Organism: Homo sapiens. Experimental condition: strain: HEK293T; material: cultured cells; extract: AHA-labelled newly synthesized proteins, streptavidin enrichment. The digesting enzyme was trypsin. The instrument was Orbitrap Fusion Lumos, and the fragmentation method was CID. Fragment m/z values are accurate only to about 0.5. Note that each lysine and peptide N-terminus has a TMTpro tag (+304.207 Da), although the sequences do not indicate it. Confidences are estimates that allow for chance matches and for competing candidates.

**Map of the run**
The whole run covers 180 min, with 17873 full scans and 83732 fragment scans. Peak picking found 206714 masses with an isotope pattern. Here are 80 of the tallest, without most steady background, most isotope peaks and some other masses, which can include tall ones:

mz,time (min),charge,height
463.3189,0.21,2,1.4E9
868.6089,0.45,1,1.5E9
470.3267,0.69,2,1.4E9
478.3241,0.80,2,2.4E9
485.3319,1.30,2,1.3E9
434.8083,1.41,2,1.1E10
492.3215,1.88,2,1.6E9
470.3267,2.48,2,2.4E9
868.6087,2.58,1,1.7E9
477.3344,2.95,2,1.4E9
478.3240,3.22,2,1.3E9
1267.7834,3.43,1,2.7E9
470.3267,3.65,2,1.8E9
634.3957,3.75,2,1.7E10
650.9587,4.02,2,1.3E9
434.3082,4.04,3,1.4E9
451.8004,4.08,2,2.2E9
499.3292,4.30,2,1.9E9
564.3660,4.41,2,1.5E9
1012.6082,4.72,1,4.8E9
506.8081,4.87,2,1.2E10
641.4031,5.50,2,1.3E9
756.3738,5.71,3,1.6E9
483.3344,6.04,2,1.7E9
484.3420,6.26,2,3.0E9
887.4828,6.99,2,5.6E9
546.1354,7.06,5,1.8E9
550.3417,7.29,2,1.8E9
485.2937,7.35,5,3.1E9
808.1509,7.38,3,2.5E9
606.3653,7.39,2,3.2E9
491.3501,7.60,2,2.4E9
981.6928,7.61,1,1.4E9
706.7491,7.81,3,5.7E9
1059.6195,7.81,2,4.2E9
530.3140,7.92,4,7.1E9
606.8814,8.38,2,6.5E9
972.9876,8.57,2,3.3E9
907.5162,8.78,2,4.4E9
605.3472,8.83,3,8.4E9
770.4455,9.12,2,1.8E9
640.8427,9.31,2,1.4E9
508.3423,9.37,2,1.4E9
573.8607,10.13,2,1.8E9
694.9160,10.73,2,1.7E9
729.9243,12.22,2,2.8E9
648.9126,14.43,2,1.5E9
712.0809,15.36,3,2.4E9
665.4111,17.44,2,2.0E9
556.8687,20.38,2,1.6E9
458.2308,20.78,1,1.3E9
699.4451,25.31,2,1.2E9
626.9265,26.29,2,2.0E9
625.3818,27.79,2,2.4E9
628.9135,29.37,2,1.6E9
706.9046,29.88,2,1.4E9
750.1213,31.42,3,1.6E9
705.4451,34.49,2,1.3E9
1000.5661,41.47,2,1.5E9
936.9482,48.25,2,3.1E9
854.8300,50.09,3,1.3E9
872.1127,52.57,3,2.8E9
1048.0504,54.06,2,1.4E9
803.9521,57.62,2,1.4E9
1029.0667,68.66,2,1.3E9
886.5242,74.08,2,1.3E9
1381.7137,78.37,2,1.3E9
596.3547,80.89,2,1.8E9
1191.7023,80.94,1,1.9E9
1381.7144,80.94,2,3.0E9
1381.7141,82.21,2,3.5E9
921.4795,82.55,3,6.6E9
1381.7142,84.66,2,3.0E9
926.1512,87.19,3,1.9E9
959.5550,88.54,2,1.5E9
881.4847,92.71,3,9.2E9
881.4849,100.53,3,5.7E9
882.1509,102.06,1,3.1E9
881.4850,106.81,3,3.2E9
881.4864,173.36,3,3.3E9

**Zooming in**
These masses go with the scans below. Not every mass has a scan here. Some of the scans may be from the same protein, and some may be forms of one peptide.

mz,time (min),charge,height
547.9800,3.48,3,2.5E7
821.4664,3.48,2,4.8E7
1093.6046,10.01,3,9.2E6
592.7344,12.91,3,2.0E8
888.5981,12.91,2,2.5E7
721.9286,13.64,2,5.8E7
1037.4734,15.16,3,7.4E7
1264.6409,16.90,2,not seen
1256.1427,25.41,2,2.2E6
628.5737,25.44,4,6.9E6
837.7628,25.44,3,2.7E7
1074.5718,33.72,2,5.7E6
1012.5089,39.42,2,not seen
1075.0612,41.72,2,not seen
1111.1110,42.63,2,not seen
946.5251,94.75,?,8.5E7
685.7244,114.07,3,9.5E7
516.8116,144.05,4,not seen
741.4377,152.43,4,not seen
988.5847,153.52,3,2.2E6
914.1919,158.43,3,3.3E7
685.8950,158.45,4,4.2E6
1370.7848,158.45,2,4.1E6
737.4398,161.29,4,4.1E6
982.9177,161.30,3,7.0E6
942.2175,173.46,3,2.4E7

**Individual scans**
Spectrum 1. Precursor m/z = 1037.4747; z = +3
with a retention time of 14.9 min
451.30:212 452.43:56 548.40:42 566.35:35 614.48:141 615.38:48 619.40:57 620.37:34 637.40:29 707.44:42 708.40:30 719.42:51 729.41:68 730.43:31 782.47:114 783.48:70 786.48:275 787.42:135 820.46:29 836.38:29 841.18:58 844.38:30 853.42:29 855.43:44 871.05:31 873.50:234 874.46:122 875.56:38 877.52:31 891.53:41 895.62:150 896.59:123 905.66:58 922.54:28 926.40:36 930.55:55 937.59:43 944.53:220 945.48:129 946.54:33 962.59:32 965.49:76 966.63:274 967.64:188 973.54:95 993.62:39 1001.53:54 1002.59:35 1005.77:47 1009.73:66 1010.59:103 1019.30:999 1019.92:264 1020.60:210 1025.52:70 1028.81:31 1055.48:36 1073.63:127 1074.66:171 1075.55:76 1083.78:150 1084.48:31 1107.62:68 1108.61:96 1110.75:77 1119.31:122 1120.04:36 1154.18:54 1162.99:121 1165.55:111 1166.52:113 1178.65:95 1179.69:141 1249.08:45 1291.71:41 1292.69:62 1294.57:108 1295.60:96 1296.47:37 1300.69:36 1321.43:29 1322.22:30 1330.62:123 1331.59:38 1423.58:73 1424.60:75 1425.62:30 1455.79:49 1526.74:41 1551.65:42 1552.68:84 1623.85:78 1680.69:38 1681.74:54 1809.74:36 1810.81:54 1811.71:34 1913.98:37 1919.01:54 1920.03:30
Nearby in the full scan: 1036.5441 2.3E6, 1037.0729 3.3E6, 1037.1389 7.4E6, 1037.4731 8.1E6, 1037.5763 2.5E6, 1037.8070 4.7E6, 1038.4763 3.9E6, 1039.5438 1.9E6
Labelled peaks: 1019.30 = b(15)^2 | 786.48 = y(4) | 873.50 = y(5) | 944.53 = y(6) | 451.30 = y(1) | 614.48 = y(2) | 787.42 = y(4) isotope | 945.48 = y(6) isotope | 1073.63 = y(7) or y(16)^2 | 1330.62 = b(21)^2 | 874.46 = y(5) isotope | 1119.31 = b(17)^2 | 1162.99 = b(18)^2 | 1165.55 = b(8) | 1294.57 = b(9) | 1010.59 = b(15)-18^2 | 1295.60 = b(9) isotope | 973.54 = y(14)^2 | 1552.68 = b(11) | 965.49 = b(6) | 1424.60 = b(10) isotope | 1423.58 = b(10) | 729.41 = y(3) | 452.43 = y(1) isotope | 1810.81 = b(13) | 1681.74 = b(12) | 615.38 = y(2) isotope | 1249.08 = b(20)^2 | 707.44 = b(4) | 1300.69 = y(9) | 1811.71 = b(13) isotope | 730.43 = y(3) isotope | 844.38 = y(12)^2 | 836.38 = b(5)
Ranked matches:
1. TEGDEEAEEEQ[+0.9840]EENLEASGDYK (very likely, 85%)

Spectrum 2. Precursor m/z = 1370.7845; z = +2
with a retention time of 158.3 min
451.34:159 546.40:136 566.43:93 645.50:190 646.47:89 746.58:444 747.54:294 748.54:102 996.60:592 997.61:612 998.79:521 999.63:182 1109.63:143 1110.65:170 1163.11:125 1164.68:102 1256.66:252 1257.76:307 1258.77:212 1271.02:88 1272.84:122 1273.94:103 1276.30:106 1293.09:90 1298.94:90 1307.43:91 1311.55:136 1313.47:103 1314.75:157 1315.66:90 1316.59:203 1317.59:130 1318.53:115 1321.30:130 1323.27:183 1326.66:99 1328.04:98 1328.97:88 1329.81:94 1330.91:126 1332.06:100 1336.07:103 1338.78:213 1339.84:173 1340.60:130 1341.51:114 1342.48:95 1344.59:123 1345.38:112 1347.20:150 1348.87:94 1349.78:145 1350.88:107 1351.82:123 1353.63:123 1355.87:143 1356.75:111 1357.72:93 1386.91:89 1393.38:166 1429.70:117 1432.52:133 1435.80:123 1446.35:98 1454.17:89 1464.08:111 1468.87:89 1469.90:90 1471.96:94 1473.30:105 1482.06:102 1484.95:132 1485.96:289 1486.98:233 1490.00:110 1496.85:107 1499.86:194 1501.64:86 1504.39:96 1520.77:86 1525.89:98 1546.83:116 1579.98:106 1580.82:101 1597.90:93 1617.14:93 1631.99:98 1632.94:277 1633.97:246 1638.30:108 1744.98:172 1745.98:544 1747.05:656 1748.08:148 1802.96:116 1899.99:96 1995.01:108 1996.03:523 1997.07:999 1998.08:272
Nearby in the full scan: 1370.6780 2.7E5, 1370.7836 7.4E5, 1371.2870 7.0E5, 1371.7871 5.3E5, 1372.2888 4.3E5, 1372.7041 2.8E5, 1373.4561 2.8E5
Labelled peaks: 997.61 = b(7) | 996.60 = y(6) | 746.58 = b(4) | 1256.66 = y(8) | 1338.78 = y(9)-17 | 645.50 = b(3) | 1339.84 = y(9)-17 isotope | 1744.98 = b(13) | 451.34 = y(1) | 1109.63 = y(7) | 1355.87 = y(9) | 546.40 = b(2) | 1484.95 = b(11) | 1272.84 = b(9) | 1356.75 = y(9) isotope | 1995.01 = y(15) | 1273.94 = b(9) isotope | 1631.99 = b(12) | 566.43 = y(2) | 1469.90 = y(10) isotope | 1468.87 = y(10) | 646.47 = b(3) isotope
Ranked matches:
1. IQVTPPGFQLVFLPFADDK (near certain, 99%)

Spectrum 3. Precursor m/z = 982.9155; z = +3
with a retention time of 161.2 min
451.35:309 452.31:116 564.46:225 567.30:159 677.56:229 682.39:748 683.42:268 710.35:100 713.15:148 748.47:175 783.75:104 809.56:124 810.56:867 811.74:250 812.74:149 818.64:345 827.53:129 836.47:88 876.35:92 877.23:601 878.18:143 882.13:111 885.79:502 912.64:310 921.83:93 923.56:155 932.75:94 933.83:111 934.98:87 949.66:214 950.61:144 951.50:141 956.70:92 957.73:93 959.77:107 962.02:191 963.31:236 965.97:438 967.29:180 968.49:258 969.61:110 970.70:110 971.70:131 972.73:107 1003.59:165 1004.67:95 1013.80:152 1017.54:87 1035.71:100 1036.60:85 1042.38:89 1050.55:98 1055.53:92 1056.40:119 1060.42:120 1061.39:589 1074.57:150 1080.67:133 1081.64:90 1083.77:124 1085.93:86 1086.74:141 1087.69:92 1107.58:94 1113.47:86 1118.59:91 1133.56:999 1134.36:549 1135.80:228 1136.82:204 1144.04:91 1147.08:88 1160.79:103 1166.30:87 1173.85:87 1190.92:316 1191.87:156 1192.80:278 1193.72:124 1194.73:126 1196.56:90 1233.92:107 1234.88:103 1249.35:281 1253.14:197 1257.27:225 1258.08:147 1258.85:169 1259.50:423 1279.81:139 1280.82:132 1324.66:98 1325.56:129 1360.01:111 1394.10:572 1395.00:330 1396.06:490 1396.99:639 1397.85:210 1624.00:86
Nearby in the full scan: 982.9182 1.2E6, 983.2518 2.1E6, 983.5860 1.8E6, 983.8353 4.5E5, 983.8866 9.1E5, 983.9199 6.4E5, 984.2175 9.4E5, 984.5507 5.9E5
Labelled peaks: 1133.56 = y(15)^2 | 682.39 = b(3) | 1190.92 = y(16)^2 | 451.35 = y(1) | 683.42 = b(3) isotope | 677.56 = y(3) | 1135.80 = b(15)^2 | 564.46 = y(2) | 949.66 = b(6) | 567.30 = b(2) | 950.61 = b(6) isotope | 1080.67 = b(7) | 1056.40 = y(13)^2 | 783.75 = y(8)^2 | 1324.66 = b(9) | 1081.64 = b(7) isotope | 836.47 = b(5)
Ranked matches:
1. FDDPGLMLMGFKPLVLLK (near certain, 99%)

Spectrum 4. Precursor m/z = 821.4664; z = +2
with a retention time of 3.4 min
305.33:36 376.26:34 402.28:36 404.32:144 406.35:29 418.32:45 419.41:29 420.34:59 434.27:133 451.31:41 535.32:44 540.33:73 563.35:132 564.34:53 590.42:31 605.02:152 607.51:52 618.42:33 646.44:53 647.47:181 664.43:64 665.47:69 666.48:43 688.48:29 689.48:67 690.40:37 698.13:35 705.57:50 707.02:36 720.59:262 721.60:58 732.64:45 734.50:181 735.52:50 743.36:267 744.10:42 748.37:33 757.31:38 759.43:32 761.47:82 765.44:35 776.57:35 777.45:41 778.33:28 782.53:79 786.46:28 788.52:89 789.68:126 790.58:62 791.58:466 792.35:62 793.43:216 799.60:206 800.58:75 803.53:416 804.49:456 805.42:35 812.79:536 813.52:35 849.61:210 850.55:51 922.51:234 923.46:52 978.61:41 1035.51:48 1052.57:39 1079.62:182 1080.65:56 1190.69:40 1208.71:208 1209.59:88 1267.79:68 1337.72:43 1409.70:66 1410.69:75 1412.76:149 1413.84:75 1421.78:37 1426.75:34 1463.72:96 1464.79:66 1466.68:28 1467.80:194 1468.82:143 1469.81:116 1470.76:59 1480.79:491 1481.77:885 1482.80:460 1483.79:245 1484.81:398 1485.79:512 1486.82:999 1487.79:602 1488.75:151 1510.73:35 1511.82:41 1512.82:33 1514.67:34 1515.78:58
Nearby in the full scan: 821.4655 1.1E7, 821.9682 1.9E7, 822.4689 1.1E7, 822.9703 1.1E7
Labelled peaks: 812.79 = precursor-18^2 | 720.59 = y(3) | 922.51 = b(5) | 793.43 = b(4) | 849.61 = y(4) | 1208.71 = y(7) | 1467.80 = b(7) | 1079.62 = y(6) | 734.50 = b(7)^2 | 605.02 = y(7)^2 | 1468.82 = b(7) isotope | 434.27 = b(1) | 563.35 = b(2) | 1209.59 = y(7) isotope | 540.33 = y(6)^2 | 664.43 = b(3) | 721.60 = y(3) isotope | 1080.65 = y(6) isotope | 564.34 = b(2) isotope | 646.44 = b(3)-18 | 607.51 = y(2) | 923.46 = b(5) isotope | 850.55 = y(4) isotope | 1035.51 = b(6) | 535.32 = a(2) | 978.61 = y(5) | 1190.69 = y(7)-18 | 765.44 = a(4) | 590.42 = y(2)-17 | 406.35 = a(1)
Ranked matches:
1. EETEELKR (near certain, 99%)

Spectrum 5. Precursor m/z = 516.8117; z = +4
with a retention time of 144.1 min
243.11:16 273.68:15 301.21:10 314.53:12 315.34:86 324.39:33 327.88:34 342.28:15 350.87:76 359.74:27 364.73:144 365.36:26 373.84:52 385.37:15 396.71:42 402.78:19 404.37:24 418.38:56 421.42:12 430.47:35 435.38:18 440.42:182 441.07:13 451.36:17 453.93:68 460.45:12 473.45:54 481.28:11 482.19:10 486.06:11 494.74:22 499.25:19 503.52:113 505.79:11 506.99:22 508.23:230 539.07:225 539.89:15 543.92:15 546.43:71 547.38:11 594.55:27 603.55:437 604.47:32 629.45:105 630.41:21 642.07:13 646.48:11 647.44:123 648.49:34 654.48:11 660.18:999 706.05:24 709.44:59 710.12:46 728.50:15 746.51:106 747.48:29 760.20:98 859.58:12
Labelled peaks: 660.18 = y(11)^2 | 603.55 = y(10)^2 | 539.07 = y(9)^2 | 440.42 = y(11)^3 | 647.44 = b(3) | 503.52 = y(8)^2 | 746.51 = b(4) | 629.45 = b(3)-18 | 760.20 = y(13)^2 | 546.43 = b(2) | 453.93 = y(7)^2 | 709.44 = y(12)^2 | 418.38 = b(1) | 327.88 = y(5)^2 | 747.48 = b(4) isotope | 706.05 = b(10)^2 | 547.38 = b(2) isotope
Ranked matches:
1. LQTVLEAVHDLLRPR (near certain, 99%)

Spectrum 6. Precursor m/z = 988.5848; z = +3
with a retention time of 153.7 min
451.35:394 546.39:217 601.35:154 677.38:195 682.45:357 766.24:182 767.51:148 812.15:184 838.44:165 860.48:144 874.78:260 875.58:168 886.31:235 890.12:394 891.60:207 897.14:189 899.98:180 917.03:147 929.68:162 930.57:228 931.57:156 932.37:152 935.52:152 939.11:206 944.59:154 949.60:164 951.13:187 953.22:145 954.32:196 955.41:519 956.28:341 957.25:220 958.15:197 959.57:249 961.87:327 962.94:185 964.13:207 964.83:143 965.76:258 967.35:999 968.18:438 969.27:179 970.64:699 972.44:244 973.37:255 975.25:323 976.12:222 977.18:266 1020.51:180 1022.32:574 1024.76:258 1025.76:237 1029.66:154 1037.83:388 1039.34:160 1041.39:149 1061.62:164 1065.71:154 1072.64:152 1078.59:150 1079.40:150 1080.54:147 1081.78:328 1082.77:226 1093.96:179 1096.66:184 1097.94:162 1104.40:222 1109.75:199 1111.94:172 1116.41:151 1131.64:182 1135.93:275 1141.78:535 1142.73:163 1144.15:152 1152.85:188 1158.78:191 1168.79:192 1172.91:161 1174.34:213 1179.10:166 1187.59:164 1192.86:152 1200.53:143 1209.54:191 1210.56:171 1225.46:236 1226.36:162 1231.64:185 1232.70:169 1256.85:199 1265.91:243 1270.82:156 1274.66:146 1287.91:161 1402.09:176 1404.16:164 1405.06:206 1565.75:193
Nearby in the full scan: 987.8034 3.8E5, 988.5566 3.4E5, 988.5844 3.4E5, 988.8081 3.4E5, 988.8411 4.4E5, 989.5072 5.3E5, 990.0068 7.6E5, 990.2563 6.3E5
Labelled peaks: 451.35 = y(1) | 1037.83 = b(13)^2 | 682.45 = b(3) | 677.38 = y(3) | 1096.66 = b(7) | 812.15 = y(9)^2 | 1402.09 = y(7)-17 | 949.60 = b(6) | 1078.59 = b(7)-18 | 1200.53 = b(16)^2
Ranked matches:
1. FDDPGLM[+15.9949]LMGFKPLVLLK at M+1 (long shot, 30%)
2. FDDPGLMLM[+15.9949]GFKPLVLLK at M+1 (long shot, 10%)

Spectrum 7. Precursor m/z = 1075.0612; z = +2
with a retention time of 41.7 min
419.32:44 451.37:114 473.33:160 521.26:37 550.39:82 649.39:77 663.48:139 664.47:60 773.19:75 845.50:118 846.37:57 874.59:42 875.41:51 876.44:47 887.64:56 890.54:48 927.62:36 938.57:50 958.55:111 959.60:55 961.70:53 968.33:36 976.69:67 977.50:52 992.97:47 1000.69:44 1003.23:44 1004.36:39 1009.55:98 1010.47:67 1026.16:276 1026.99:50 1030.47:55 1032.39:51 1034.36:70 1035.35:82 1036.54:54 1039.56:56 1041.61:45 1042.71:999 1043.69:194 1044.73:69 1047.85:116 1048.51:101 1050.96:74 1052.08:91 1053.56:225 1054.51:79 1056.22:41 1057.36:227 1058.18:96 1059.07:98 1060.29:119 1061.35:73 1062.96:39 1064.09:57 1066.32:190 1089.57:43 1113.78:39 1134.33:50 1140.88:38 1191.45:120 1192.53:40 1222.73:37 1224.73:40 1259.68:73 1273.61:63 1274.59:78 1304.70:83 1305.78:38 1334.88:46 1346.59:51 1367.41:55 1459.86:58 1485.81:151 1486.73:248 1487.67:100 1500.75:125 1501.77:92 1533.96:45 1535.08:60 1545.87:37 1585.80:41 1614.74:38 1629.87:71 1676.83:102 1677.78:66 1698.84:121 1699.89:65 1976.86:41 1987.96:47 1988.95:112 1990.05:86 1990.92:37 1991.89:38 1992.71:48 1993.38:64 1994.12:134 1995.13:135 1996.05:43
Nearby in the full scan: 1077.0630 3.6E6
Labelled peaks: 1066.32 = precursor-18^2 | 473.33 = y(4) | 1500.75 = y(14) | 1191.45 = y(11) | 845.50 = b(5) | 958.55 = b(6) | 1676.83 = b(13) | 1501.77 = y(14) isotope | 1304.70 = y(12) | 649.39 = b(3) | 1259.68 = b(9) | 1677.78 = b(13) isotope | 846.37 = b(5) isotope | 959.60 = b(6) isotope | 1346.59 = b(10) | 890.54 = y(8) | 1089.57 = b(7) | 1192.53 = y(11) isotope | 1614.74 = y(15) | 1305.78 = y(12) isotope
Ranked matches:
1. TENPVIMGLSSQN[+0.9840]GQLR (very likely, 90%)
2. TENPVIMGLSSQ[+0.9840]NGQLR (long shot, 5%)

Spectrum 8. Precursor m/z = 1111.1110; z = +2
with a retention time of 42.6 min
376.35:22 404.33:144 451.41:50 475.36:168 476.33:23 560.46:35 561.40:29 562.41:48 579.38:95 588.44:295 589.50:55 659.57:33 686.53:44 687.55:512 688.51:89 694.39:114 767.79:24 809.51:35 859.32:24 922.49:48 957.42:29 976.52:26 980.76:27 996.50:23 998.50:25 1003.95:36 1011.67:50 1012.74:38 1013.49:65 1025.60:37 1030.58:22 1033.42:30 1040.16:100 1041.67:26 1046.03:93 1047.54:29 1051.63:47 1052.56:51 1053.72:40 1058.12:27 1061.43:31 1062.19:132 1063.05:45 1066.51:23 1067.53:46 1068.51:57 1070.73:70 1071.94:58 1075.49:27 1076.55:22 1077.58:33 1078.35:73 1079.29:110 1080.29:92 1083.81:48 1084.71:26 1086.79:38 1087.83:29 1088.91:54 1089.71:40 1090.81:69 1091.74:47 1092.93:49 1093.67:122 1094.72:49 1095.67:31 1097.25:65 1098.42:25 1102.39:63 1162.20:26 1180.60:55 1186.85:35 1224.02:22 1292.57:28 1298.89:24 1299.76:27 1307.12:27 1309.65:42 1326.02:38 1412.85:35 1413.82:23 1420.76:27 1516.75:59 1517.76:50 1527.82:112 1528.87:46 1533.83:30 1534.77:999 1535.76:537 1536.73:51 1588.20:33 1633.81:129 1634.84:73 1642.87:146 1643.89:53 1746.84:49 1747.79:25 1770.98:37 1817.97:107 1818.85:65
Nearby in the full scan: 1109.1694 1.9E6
Labelled peaks: 1534.77 = y(10) | 1535.76 = y(10) isotope | 687.55 = b(4) | 588.44 = b(3) | 475.36 = b(2) | 1642.87 = b(12) | 404.33 = b(1) | 1633.81 = y(11) | 694.39 = y(3) | 1527.82 = b(11) | 1817.97 = y(13) | 579.38 = y(2) | 688.51 = b(4) isotope | 1634.84 = y(11) isotope | 1818.85 = y(13) isotope | 1516.75 = y(10)-18 | 589.50 = b(3) isotope | 1180.60 = y(7) | 1643.89 = b(12) isotope | 451.41 = y(1) | 1746.84 = y(12) | 922.49 = y(5) | 562.41 = y(2)-17 | 1051.63 = y(6) | 1528.87 = b(11) isotope | 1309.65 = y(8) | 1770.98 = b(13) | 1412.85 = b(10) | 809.51 = y(4) | 560.46 = a(3) | 659.57 = a(4) | 1299.76 = b(9) | 1420.76 = y(9)-17 | 1041.67 = b(7) | 1747.79 = y(12) isotope | 476.33 = b(2) isotope | 1413.82 = b(10) isotope | 376.35 = a(1)
Ranked matches:
1. VALVPQEEELDDQK (near certain, 99%)

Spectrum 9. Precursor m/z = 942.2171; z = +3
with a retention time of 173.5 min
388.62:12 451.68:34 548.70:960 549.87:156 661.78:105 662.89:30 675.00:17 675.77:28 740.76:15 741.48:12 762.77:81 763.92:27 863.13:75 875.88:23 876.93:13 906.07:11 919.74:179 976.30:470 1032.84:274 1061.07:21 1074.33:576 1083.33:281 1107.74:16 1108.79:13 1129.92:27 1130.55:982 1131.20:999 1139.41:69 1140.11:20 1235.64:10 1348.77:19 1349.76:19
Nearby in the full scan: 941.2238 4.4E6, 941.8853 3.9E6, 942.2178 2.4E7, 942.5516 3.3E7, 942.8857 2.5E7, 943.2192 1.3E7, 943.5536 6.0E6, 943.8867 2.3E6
Labelled peaks: 1130.55 = b(17)-18^2 | 548.70 = y(2) | 549.87 = y(2) isotope | 661.78 = y(3) | 762.77 = y(4) | 451.68 = y(1) | 662.89 = y(3) isotope | 763.92 = y(4) isotope | 875.88 = y(5) | 876.93 = y(5) isotope
Ranked matches:
1. LLSQDFVQIMEDIILTLPK (very likely, 90%)

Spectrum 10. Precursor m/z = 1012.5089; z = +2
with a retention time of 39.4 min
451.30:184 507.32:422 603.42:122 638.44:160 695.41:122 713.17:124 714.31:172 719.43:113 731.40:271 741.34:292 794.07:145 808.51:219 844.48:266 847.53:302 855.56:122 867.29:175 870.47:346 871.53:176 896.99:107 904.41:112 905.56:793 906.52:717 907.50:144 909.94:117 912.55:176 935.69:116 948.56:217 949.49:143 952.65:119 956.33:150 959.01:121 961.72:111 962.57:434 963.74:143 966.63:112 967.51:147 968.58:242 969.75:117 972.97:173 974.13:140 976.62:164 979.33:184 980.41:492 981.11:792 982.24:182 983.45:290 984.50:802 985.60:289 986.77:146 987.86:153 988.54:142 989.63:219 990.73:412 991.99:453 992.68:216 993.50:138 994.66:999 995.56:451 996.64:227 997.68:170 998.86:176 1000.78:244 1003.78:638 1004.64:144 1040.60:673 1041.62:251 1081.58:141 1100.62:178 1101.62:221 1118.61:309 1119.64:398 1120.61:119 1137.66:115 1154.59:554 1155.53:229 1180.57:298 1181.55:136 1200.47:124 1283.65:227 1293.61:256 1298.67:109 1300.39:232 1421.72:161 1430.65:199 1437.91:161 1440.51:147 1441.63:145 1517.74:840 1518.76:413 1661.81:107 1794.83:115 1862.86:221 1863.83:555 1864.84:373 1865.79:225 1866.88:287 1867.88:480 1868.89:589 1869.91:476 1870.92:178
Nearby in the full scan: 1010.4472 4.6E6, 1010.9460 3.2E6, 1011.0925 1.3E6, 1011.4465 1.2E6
Labelled peaks: 1517.74 = y(12) | 984.50 = b(6) | 1040.60 = y(8) | 1003.78 = precursor-18^2 | 1154.59 = y(9) | 507.32 = b(2) | 1518.76 = y(12) isotope | 870.47 = b(5) | 1180.57 = b(8) | 741.34 = b(4) | 985.60 = b(6) isotope | 731.40 = y(5) | 844.48 = y(6) | 1293.61 = b(9) | 1041.62 = y(8) isotope | 1155.53 = y(9) isotope | 1283.65 = y(10) | 1430.65 = y(11) | 871.53 = b(5) isotope | 1421.72 = b(10) | 967.51 = b(6)-17 | 1081.58 = b(7) | 1181.55 = b(8) isotope | 603.42 = y(4)
Ranked matches:
1. SDSFENPVLQQH[+15.9949]FR (likely, 70%)

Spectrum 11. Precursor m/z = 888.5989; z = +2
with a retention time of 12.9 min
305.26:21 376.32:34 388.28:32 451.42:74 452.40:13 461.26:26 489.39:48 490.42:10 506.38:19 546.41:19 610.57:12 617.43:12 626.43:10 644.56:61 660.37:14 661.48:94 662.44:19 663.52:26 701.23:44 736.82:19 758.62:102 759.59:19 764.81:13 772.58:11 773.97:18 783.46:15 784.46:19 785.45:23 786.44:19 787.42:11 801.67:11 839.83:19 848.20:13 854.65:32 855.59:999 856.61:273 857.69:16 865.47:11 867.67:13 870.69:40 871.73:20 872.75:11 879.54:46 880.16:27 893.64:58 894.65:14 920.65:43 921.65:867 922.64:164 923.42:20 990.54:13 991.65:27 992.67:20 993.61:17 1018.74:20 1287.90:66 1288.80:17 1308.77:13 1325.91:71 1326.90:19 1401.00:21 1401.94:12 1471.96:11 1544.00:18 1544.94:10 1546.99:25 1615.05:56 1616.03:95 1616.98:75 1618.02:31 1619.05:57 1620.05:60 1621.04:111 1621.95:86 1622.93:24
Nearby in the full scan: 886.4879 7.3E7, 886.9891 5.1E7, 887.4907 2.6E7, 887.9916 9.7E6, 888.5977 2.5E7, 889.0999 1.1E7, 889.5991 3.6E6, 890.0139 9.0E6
Labelled peaks: 855.59 = y(5) | 921.65 = b(3) | 856.61 = y(5) isotope | 922.64 = b(3) isotope | 758.62 = y(4) | 661.48 = y(3) | 451.42 = y(1) | 1325.91 = b(7) | 1287.90 = y(6) | 893.64 = a(3) | 489.39 = b(2) | 879.54 = precursor-18^2 | 701.23 = y(7)^2 | 376.32 = b(1) | 663.52 = b(7)^2 | 461.26 = a(2) | 1401.00 = y(7) | 1018.74 = b(4) | 1326.90 = b(7) isotope | 759.59 = y(4) isotope | 662.44 = y(3) isotope | 1288.80 = y(6) isotope | 452.40 = y(1) isotope | 1401.94 = y(7) isotope | 490.42 = b(2) isotope
Ranked matches:
1. ALKPPPIK (near certain, 98%)

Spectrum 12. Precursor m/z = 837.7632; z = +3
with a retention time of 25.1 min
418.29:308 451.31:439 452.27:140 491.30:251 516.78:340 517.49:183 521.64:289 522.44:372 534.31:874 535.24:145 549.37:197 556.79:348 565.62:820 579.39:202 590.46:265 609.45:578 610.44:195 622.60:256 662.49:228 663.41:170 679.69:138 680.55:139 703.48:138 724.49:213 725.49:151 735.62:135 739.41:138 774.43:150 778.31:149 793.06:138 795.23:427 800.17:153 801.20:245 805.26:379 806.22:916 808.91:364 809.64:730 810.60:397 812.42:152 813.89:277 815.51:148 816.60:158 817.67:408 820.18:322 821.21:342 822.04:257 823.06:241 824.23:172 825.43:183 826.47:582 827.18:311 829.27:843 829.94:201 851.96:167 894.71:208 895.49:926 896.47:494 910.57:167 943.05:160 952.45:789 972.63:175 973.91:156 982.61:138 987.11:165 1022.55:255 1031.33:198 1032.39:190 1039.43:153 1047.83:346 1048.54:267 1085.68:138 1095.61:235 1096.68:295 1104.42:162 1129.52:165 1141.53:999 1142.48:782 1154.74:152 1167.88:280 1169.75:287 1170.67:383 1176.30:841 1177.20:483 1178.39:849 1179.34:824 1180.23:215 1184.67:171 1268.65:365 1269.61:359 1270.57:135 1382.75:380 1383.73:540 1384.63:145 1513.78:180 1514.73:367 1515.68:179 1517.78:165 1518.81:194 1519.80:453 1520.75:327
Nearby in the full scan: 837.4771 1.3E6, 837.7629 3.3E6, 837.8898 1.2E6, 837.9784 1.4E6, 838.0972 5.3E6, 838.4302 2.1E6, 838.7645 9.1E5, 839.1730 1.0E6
Labelled peaks: 895.49 = y(6) | 565.62 = y(8)^2 | 609.45 = y(3) | 896.47 = y(6) isotope | 451.31 = y(1) | 1382.75 = b(9) | 522.44 = y(2) | 1268.65 = b(8) | 808.91 = b(11)^2 | 1269.61 = b(8) isotope | 1047.83 = y(16)^2 | 516.78 = y(7)^2 | 418.29 = b(1) | 622.60 = y(9)^2 | 662.49 = b(3) | 724.49 = y(4) | 894.71 = b(13)^2 | 1031.33 = b(16)^2 | 549.37 = b(2) | 610.44 = y(3) isotope | 910.57 = b(5) | 851.96 = y(13)^2 | 943.05 = b(14)-18^2 | 452.27 = y(1) isotope
Ranked matches:
1. IMLFTNEDNPHGNDSAK (near certain, 99%)

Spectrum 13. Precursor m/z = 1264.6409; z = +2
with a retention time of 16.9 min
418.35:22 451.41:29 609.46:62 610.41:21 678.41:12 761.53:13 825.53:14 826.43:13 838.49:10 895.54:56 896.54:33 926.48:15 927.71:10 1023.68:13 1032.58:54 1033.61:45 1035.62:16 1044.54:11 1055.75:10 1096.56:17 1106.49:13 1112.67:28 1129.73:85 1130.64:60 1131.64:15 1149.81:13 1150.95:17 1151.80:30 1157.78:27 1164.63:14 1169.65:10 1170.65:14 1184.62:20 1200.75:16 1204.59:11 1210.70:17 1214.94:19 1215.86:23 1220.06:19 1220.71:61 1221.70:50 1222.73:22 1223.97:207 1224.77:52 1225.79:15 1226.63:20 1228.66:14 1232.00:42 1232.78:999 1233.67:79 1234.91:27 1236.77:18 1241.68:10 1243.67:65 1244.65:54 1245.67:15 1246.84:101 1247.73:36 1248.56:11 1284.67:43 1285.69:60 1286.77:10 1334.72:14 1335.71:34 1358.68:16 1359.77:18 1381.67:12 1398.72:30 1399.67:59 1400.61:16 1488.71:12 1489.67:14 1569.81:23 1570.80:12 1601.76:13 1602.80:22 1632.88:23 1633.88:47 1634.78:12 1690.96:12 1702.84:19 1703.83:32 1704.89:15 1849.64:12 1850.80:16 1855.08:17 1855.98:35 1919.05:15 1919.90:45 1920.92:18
Labelled peaks: 1129.73 = y(8) | 1243.67 = y(9) | 609.46 = y(3) | 1130.64 = y(8) isotope | 895.54 = y(6) | 1244.65 = y(9) isotope | 1032.58 = y(7) | 1033.61 = y(7) isotope | 1284.67 = b(8) | 896.54 = y(6) isotope | 1398.72 = b(9) | 451.41 = y(1) | 1112.67 = y(8)-17 | 1632.88 = b(11) | 418.35 = b(1) | 610.41 = y(3) isotope | 1226.63 = y(9)-17
Ranked matches:
1. IM[+15.9949]LFTNEDNPHGNDSAK at M+1 (toss-up, 45%)
2. IM[+15.9949]LFTNEDN[+0.9840]PHGNDSAK (long shot, 30%)
3. IM[+15.9949]LFTN[+0.9840]EDNPHGNDSAK (long shot, 10%)

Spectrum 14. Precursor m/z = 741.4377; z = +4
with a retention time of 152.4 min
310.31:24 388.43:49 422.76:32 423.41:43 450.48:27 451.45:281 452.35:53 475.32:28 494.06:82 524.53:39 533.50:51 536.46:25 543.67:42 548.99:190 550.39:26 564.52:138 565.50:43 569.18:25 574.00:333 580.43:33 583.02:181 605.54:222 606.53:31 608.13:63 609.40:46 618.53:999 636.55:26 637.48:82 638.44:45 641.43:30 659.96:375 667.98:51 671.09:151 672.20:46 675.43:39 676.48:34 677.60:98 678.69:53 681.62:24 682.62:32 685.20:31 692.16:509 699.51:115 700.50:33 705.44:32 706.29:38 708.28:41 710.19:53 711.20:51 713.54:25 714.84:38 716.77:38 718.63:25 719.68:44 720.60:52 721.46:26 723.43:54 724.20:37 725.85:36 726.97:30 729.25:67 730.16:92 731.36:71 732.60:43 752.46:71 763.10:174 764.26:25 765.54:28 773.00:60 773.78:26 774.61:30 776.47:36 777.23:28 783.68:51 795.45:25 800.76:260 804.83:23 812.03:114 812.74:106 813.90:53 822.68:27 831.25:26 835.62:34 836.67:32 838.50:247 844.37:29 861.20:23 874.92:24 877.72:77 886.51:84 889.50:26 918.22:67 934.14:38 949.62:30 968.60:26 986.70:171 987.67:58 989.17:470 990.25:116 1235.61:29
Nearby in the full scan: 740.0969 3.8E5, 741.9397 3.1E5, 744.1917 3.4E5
Relative to scan 3, the neutral mass is about 16.00 Da heavier. Recurring here: that scan's b(6), y(1), y(2) and y(3).
Labelled peaks: 989.17 = b(12)^2 | 451.45 = y(1) | 605.54 = b(8)^2 | 548.99 = b(7)^2 | 986.70 = y(6) | 671.09 = b(9)^2 | 564.52 = y(2) | 699.51 = b(10)^2 | 812.03 = y(9)^2 | 677.60 = y(3) | 494.06 = y(6)^2 | 987.67 = y(6) isotope | 678.69 = y(3) isotope | 565.50 = y(2) isotope | 949.62 = b(6)
Ranked matches:
1. FDDPGLM[+15.9949]LMGFKPLVLLK (near certain, 99%)

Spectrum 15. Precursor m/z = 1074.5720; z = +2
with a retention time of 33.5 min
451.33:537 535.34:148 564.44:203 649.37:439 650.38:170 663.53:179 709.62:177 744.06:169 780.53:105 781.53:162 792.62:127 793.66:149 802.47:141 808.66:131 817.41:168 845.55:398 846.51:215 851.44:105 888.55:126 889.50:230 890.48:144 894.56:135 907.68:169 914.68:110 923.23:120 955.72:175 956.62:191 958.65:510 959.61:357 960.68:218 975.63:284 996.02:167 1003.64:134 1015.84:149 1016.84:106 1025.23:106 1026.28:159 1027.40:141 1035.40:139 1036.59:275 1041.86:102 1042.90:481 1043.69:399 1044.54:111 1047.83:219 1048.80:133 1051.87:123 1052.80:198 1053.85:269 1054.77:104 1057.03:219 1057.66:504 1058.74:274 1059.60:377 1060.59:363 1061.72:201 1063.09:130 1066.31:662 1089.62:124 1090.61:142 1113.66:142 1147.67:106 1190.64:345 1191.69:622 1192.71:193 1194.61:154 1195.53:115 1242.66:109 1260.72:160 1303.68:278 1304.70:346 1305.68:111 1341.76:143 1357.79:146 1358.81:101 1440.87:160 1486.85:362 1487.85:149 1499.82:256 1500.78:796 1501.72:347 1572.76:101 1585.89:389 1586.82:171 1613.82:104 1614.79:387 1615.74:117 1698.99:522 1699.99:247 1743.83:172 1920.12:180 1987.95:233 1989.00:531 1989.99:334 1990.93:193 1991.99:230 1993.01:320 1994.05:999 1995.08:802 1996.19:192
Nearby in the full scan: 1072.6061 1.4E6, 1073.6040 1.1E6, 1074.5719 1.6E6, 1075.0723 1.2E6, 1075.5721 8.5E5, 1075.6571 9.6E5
Compared with scan 7, this peptide measures about 0.98 Da lighter. The peaks in common include scan 7's b(3), b(5), b(6) and b(7).
Labelled peaks: 958.65 = b(6) | 649.37 = b(3) | 845.55 = b(5) | 1059.60 = y(10) | 959.61 = b(6) isotope | 1190.64 = y(11) | 1303.68 = y(12) | 1499.82 = y(14) | 889.50 = y(8) | 846.51 = b(5) isotope | 650.38 = b(3) isotope | 817.41 = a(5) | 535.34 = b(2) | 890.48 = y(8) isotope | 802.47 = y(7) | 1089.62 = b(7) | 1242.66 = b(9)-17 | 1613.82 = y(15)
Ranked matches:
1. TENPVIMGLSSQNGQLR (very likely, 90%)

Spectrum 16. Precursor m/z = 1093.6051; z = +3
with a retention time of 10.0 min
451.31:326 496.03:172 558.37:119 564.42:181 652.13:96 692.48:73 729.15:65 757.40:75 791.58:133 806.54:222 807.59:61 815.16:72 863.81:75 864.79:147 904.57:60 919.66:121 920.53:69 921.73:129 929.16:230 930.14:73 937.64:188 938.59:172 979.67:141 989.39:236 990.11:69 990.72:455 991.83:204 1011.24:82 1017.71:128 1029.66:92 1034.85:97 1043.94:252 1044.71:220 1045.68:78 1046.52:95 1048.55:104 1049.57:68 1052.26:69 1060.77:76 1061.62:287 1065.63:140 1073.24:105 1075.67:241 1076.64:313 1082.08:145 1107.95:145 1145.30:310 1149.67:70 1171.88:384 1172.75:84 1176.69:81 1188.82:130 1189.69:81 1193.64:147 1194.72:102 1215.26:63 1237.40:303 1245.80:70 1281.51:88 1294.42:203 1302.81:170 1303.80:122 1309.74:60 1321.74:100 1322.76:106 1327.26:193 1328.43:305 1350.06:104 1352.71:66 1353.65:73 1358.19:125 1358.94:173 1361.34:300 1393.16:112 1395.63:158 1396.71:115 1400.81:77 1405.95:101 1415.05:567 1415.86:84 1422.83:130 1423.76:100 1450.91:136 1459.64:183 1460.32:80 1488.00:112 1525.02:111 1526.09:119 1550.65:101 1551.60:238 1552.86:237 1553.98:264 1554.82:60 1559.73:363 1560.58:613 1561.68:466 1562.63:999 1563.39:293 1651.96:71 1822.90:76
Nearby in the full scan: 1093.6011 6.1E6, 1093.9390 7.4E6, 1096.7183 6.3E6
Labelled peaks: 1415.05 = b(23)^2 | 990.72 = b(4) | 1171.88 = b(19)^2 | 451.31 = y(1) | 1145.30 = y(20)^2 | 1237.40 = b(20)^2 | 1361.34 = y(21)^2 | 1043.94 = b(17)^2 | 989.39 = y(16)^2 | 929.16 = b(15)^2 | 806.54 = y(4) | 991.83 = b(4) isotope | 1294.42 = b(21)^2 | 937.64 = y(5) | 1459.64 = y(23)^2 | 564.42 = y(2) | 496.03 = b(4)^2 | 1302.81 = b(8) | 1193.64 = y(7) | 1107.95 = b(18)^2 | 979.67 = b(16)^2 | 1065.63 = y(6) | 1188.82 = b(6) | 1422.83 = y(9) | 1017.71 = y(17)^2 | 1358.19 = b(22)^2 | 1303.80 = b(8) isotope | 919.66 = y(5)-18 | 558.37 = b(3) | 1048.55 = y(6)-17 | 1194.72 = y(7) isotope | 1550.65 = y(10) | 1321.74 = y(8) | 1423.76 = y(9) isotope | 1034.85 = b(17)-18^2 | 652.13 = b(8)^2 | 1046.52 = y(18)^2 | 1189.69 = b(6) isotope | 1176.69 = y(7)-17 | 1822.90 = y(14) | 757.40 = b(11)^2 | 692.48 = y(3) | 1651.96 = y(11) | 1245.80 = b(7) | 1049.57 = y(6)-17 isotope | 729.15 = b(10)^2 | 807.59 = y(4) isotope
Ranked matches:
1. GPVKPTGGPGGGGTQTQQQMNQLK (near certain, 99%)

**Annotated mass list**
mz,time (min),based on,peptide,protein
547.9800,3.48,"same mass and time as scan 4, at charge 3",EETEELKR,XRCC6
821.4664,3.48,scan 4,EETEELKR,XRCC6
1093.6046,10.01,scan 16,GPVKPTGGPGGGGTQTQQQMNQLK,DDX6
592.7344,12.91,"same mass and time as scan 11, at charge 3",ALKPPPIK,XRCC6
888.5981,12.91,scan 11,ALKPPPIK,XRCC6
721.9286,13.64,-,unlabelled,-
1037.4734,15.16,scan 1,TEGDEEAEEEQ[+0.9840]EENLEASGDYK,XRCC6
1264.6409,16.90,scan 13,IM[+15.9949]LFTNEDNPHGNDSAK at M+1 (modification uncertain),XRCC6
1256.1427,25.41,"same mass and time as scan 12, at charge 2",IMLFTNEDNPHGNDSAK,XRCC6
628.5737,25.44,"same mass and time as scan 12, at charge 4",IMLFTNEDNPHGNDSAK,XRCC6
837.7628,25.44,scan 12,IMLFTNEDNPHGNDSAK,XRCC6
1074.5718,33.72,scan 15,TENPVIMGLSSQNGQLR,DDX6
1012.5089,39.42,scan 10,SDSFENPVLQQH[+15.9949]FR (uncertain),"XRCC6, if the peptide is right"
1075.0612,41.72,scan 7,TENPVIMGLSSQN[+0.9840]GQLR (site uncertain),DDX6
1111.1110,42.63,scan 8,VALVPQEEELDDQK,XRCC6
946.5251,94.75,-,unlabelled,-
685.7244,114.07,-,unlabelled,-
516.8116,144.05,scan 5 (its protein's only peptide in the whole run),LQTVLEAVHDLLRPR,PARVB (rests on one peptide)
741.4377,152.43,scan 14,FDDPGLM[+15.9949]LMGFKPLVLLK,XRCC6
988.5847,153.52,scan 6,FDDPGLM[+15.9949]LMGFKPLVLLK at M+1 (only a guess),"XRCC6, if the peptide is right"
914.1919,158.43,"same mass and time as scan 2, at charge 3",IQVTPPGFQLVFLPFADDK,XRCC6
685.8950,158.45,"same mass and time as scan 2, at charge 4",IQVTPPGFQLVFLPFADDK,XRCC6
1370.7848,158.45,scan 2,IQVTPPGFQLVFLPFADDK,XRCC6
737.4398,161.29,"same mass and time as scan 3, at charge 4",FDDPGLMLMGFKPLVLLK,XRCC6
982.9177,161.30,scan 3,FDDPGLMLMGFKPLVLLK,XRCC6
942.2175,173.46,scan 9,LLSQDFVQIMEDIILTLPK,DDX6

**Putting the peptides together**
- Scans 1, 2, 3, 4, 8, 11, 12, 13 and 14: 7 peptides of X-ray repair cross-complementing protein 6 (XRCC6, P12956). These scans cover residues 10-31, 166-182, 280-287, 332-357 and 411-443 of its 609 residues. Scans 6 and 10 may belong here too.
- Scans 7, 9, 15 and 16: 3 peptides of Probable ATP-dependent RNA helicase DDX6 (DDX6, P26196). These scans cover residues 6-46 and 251-269 of its 483 residues.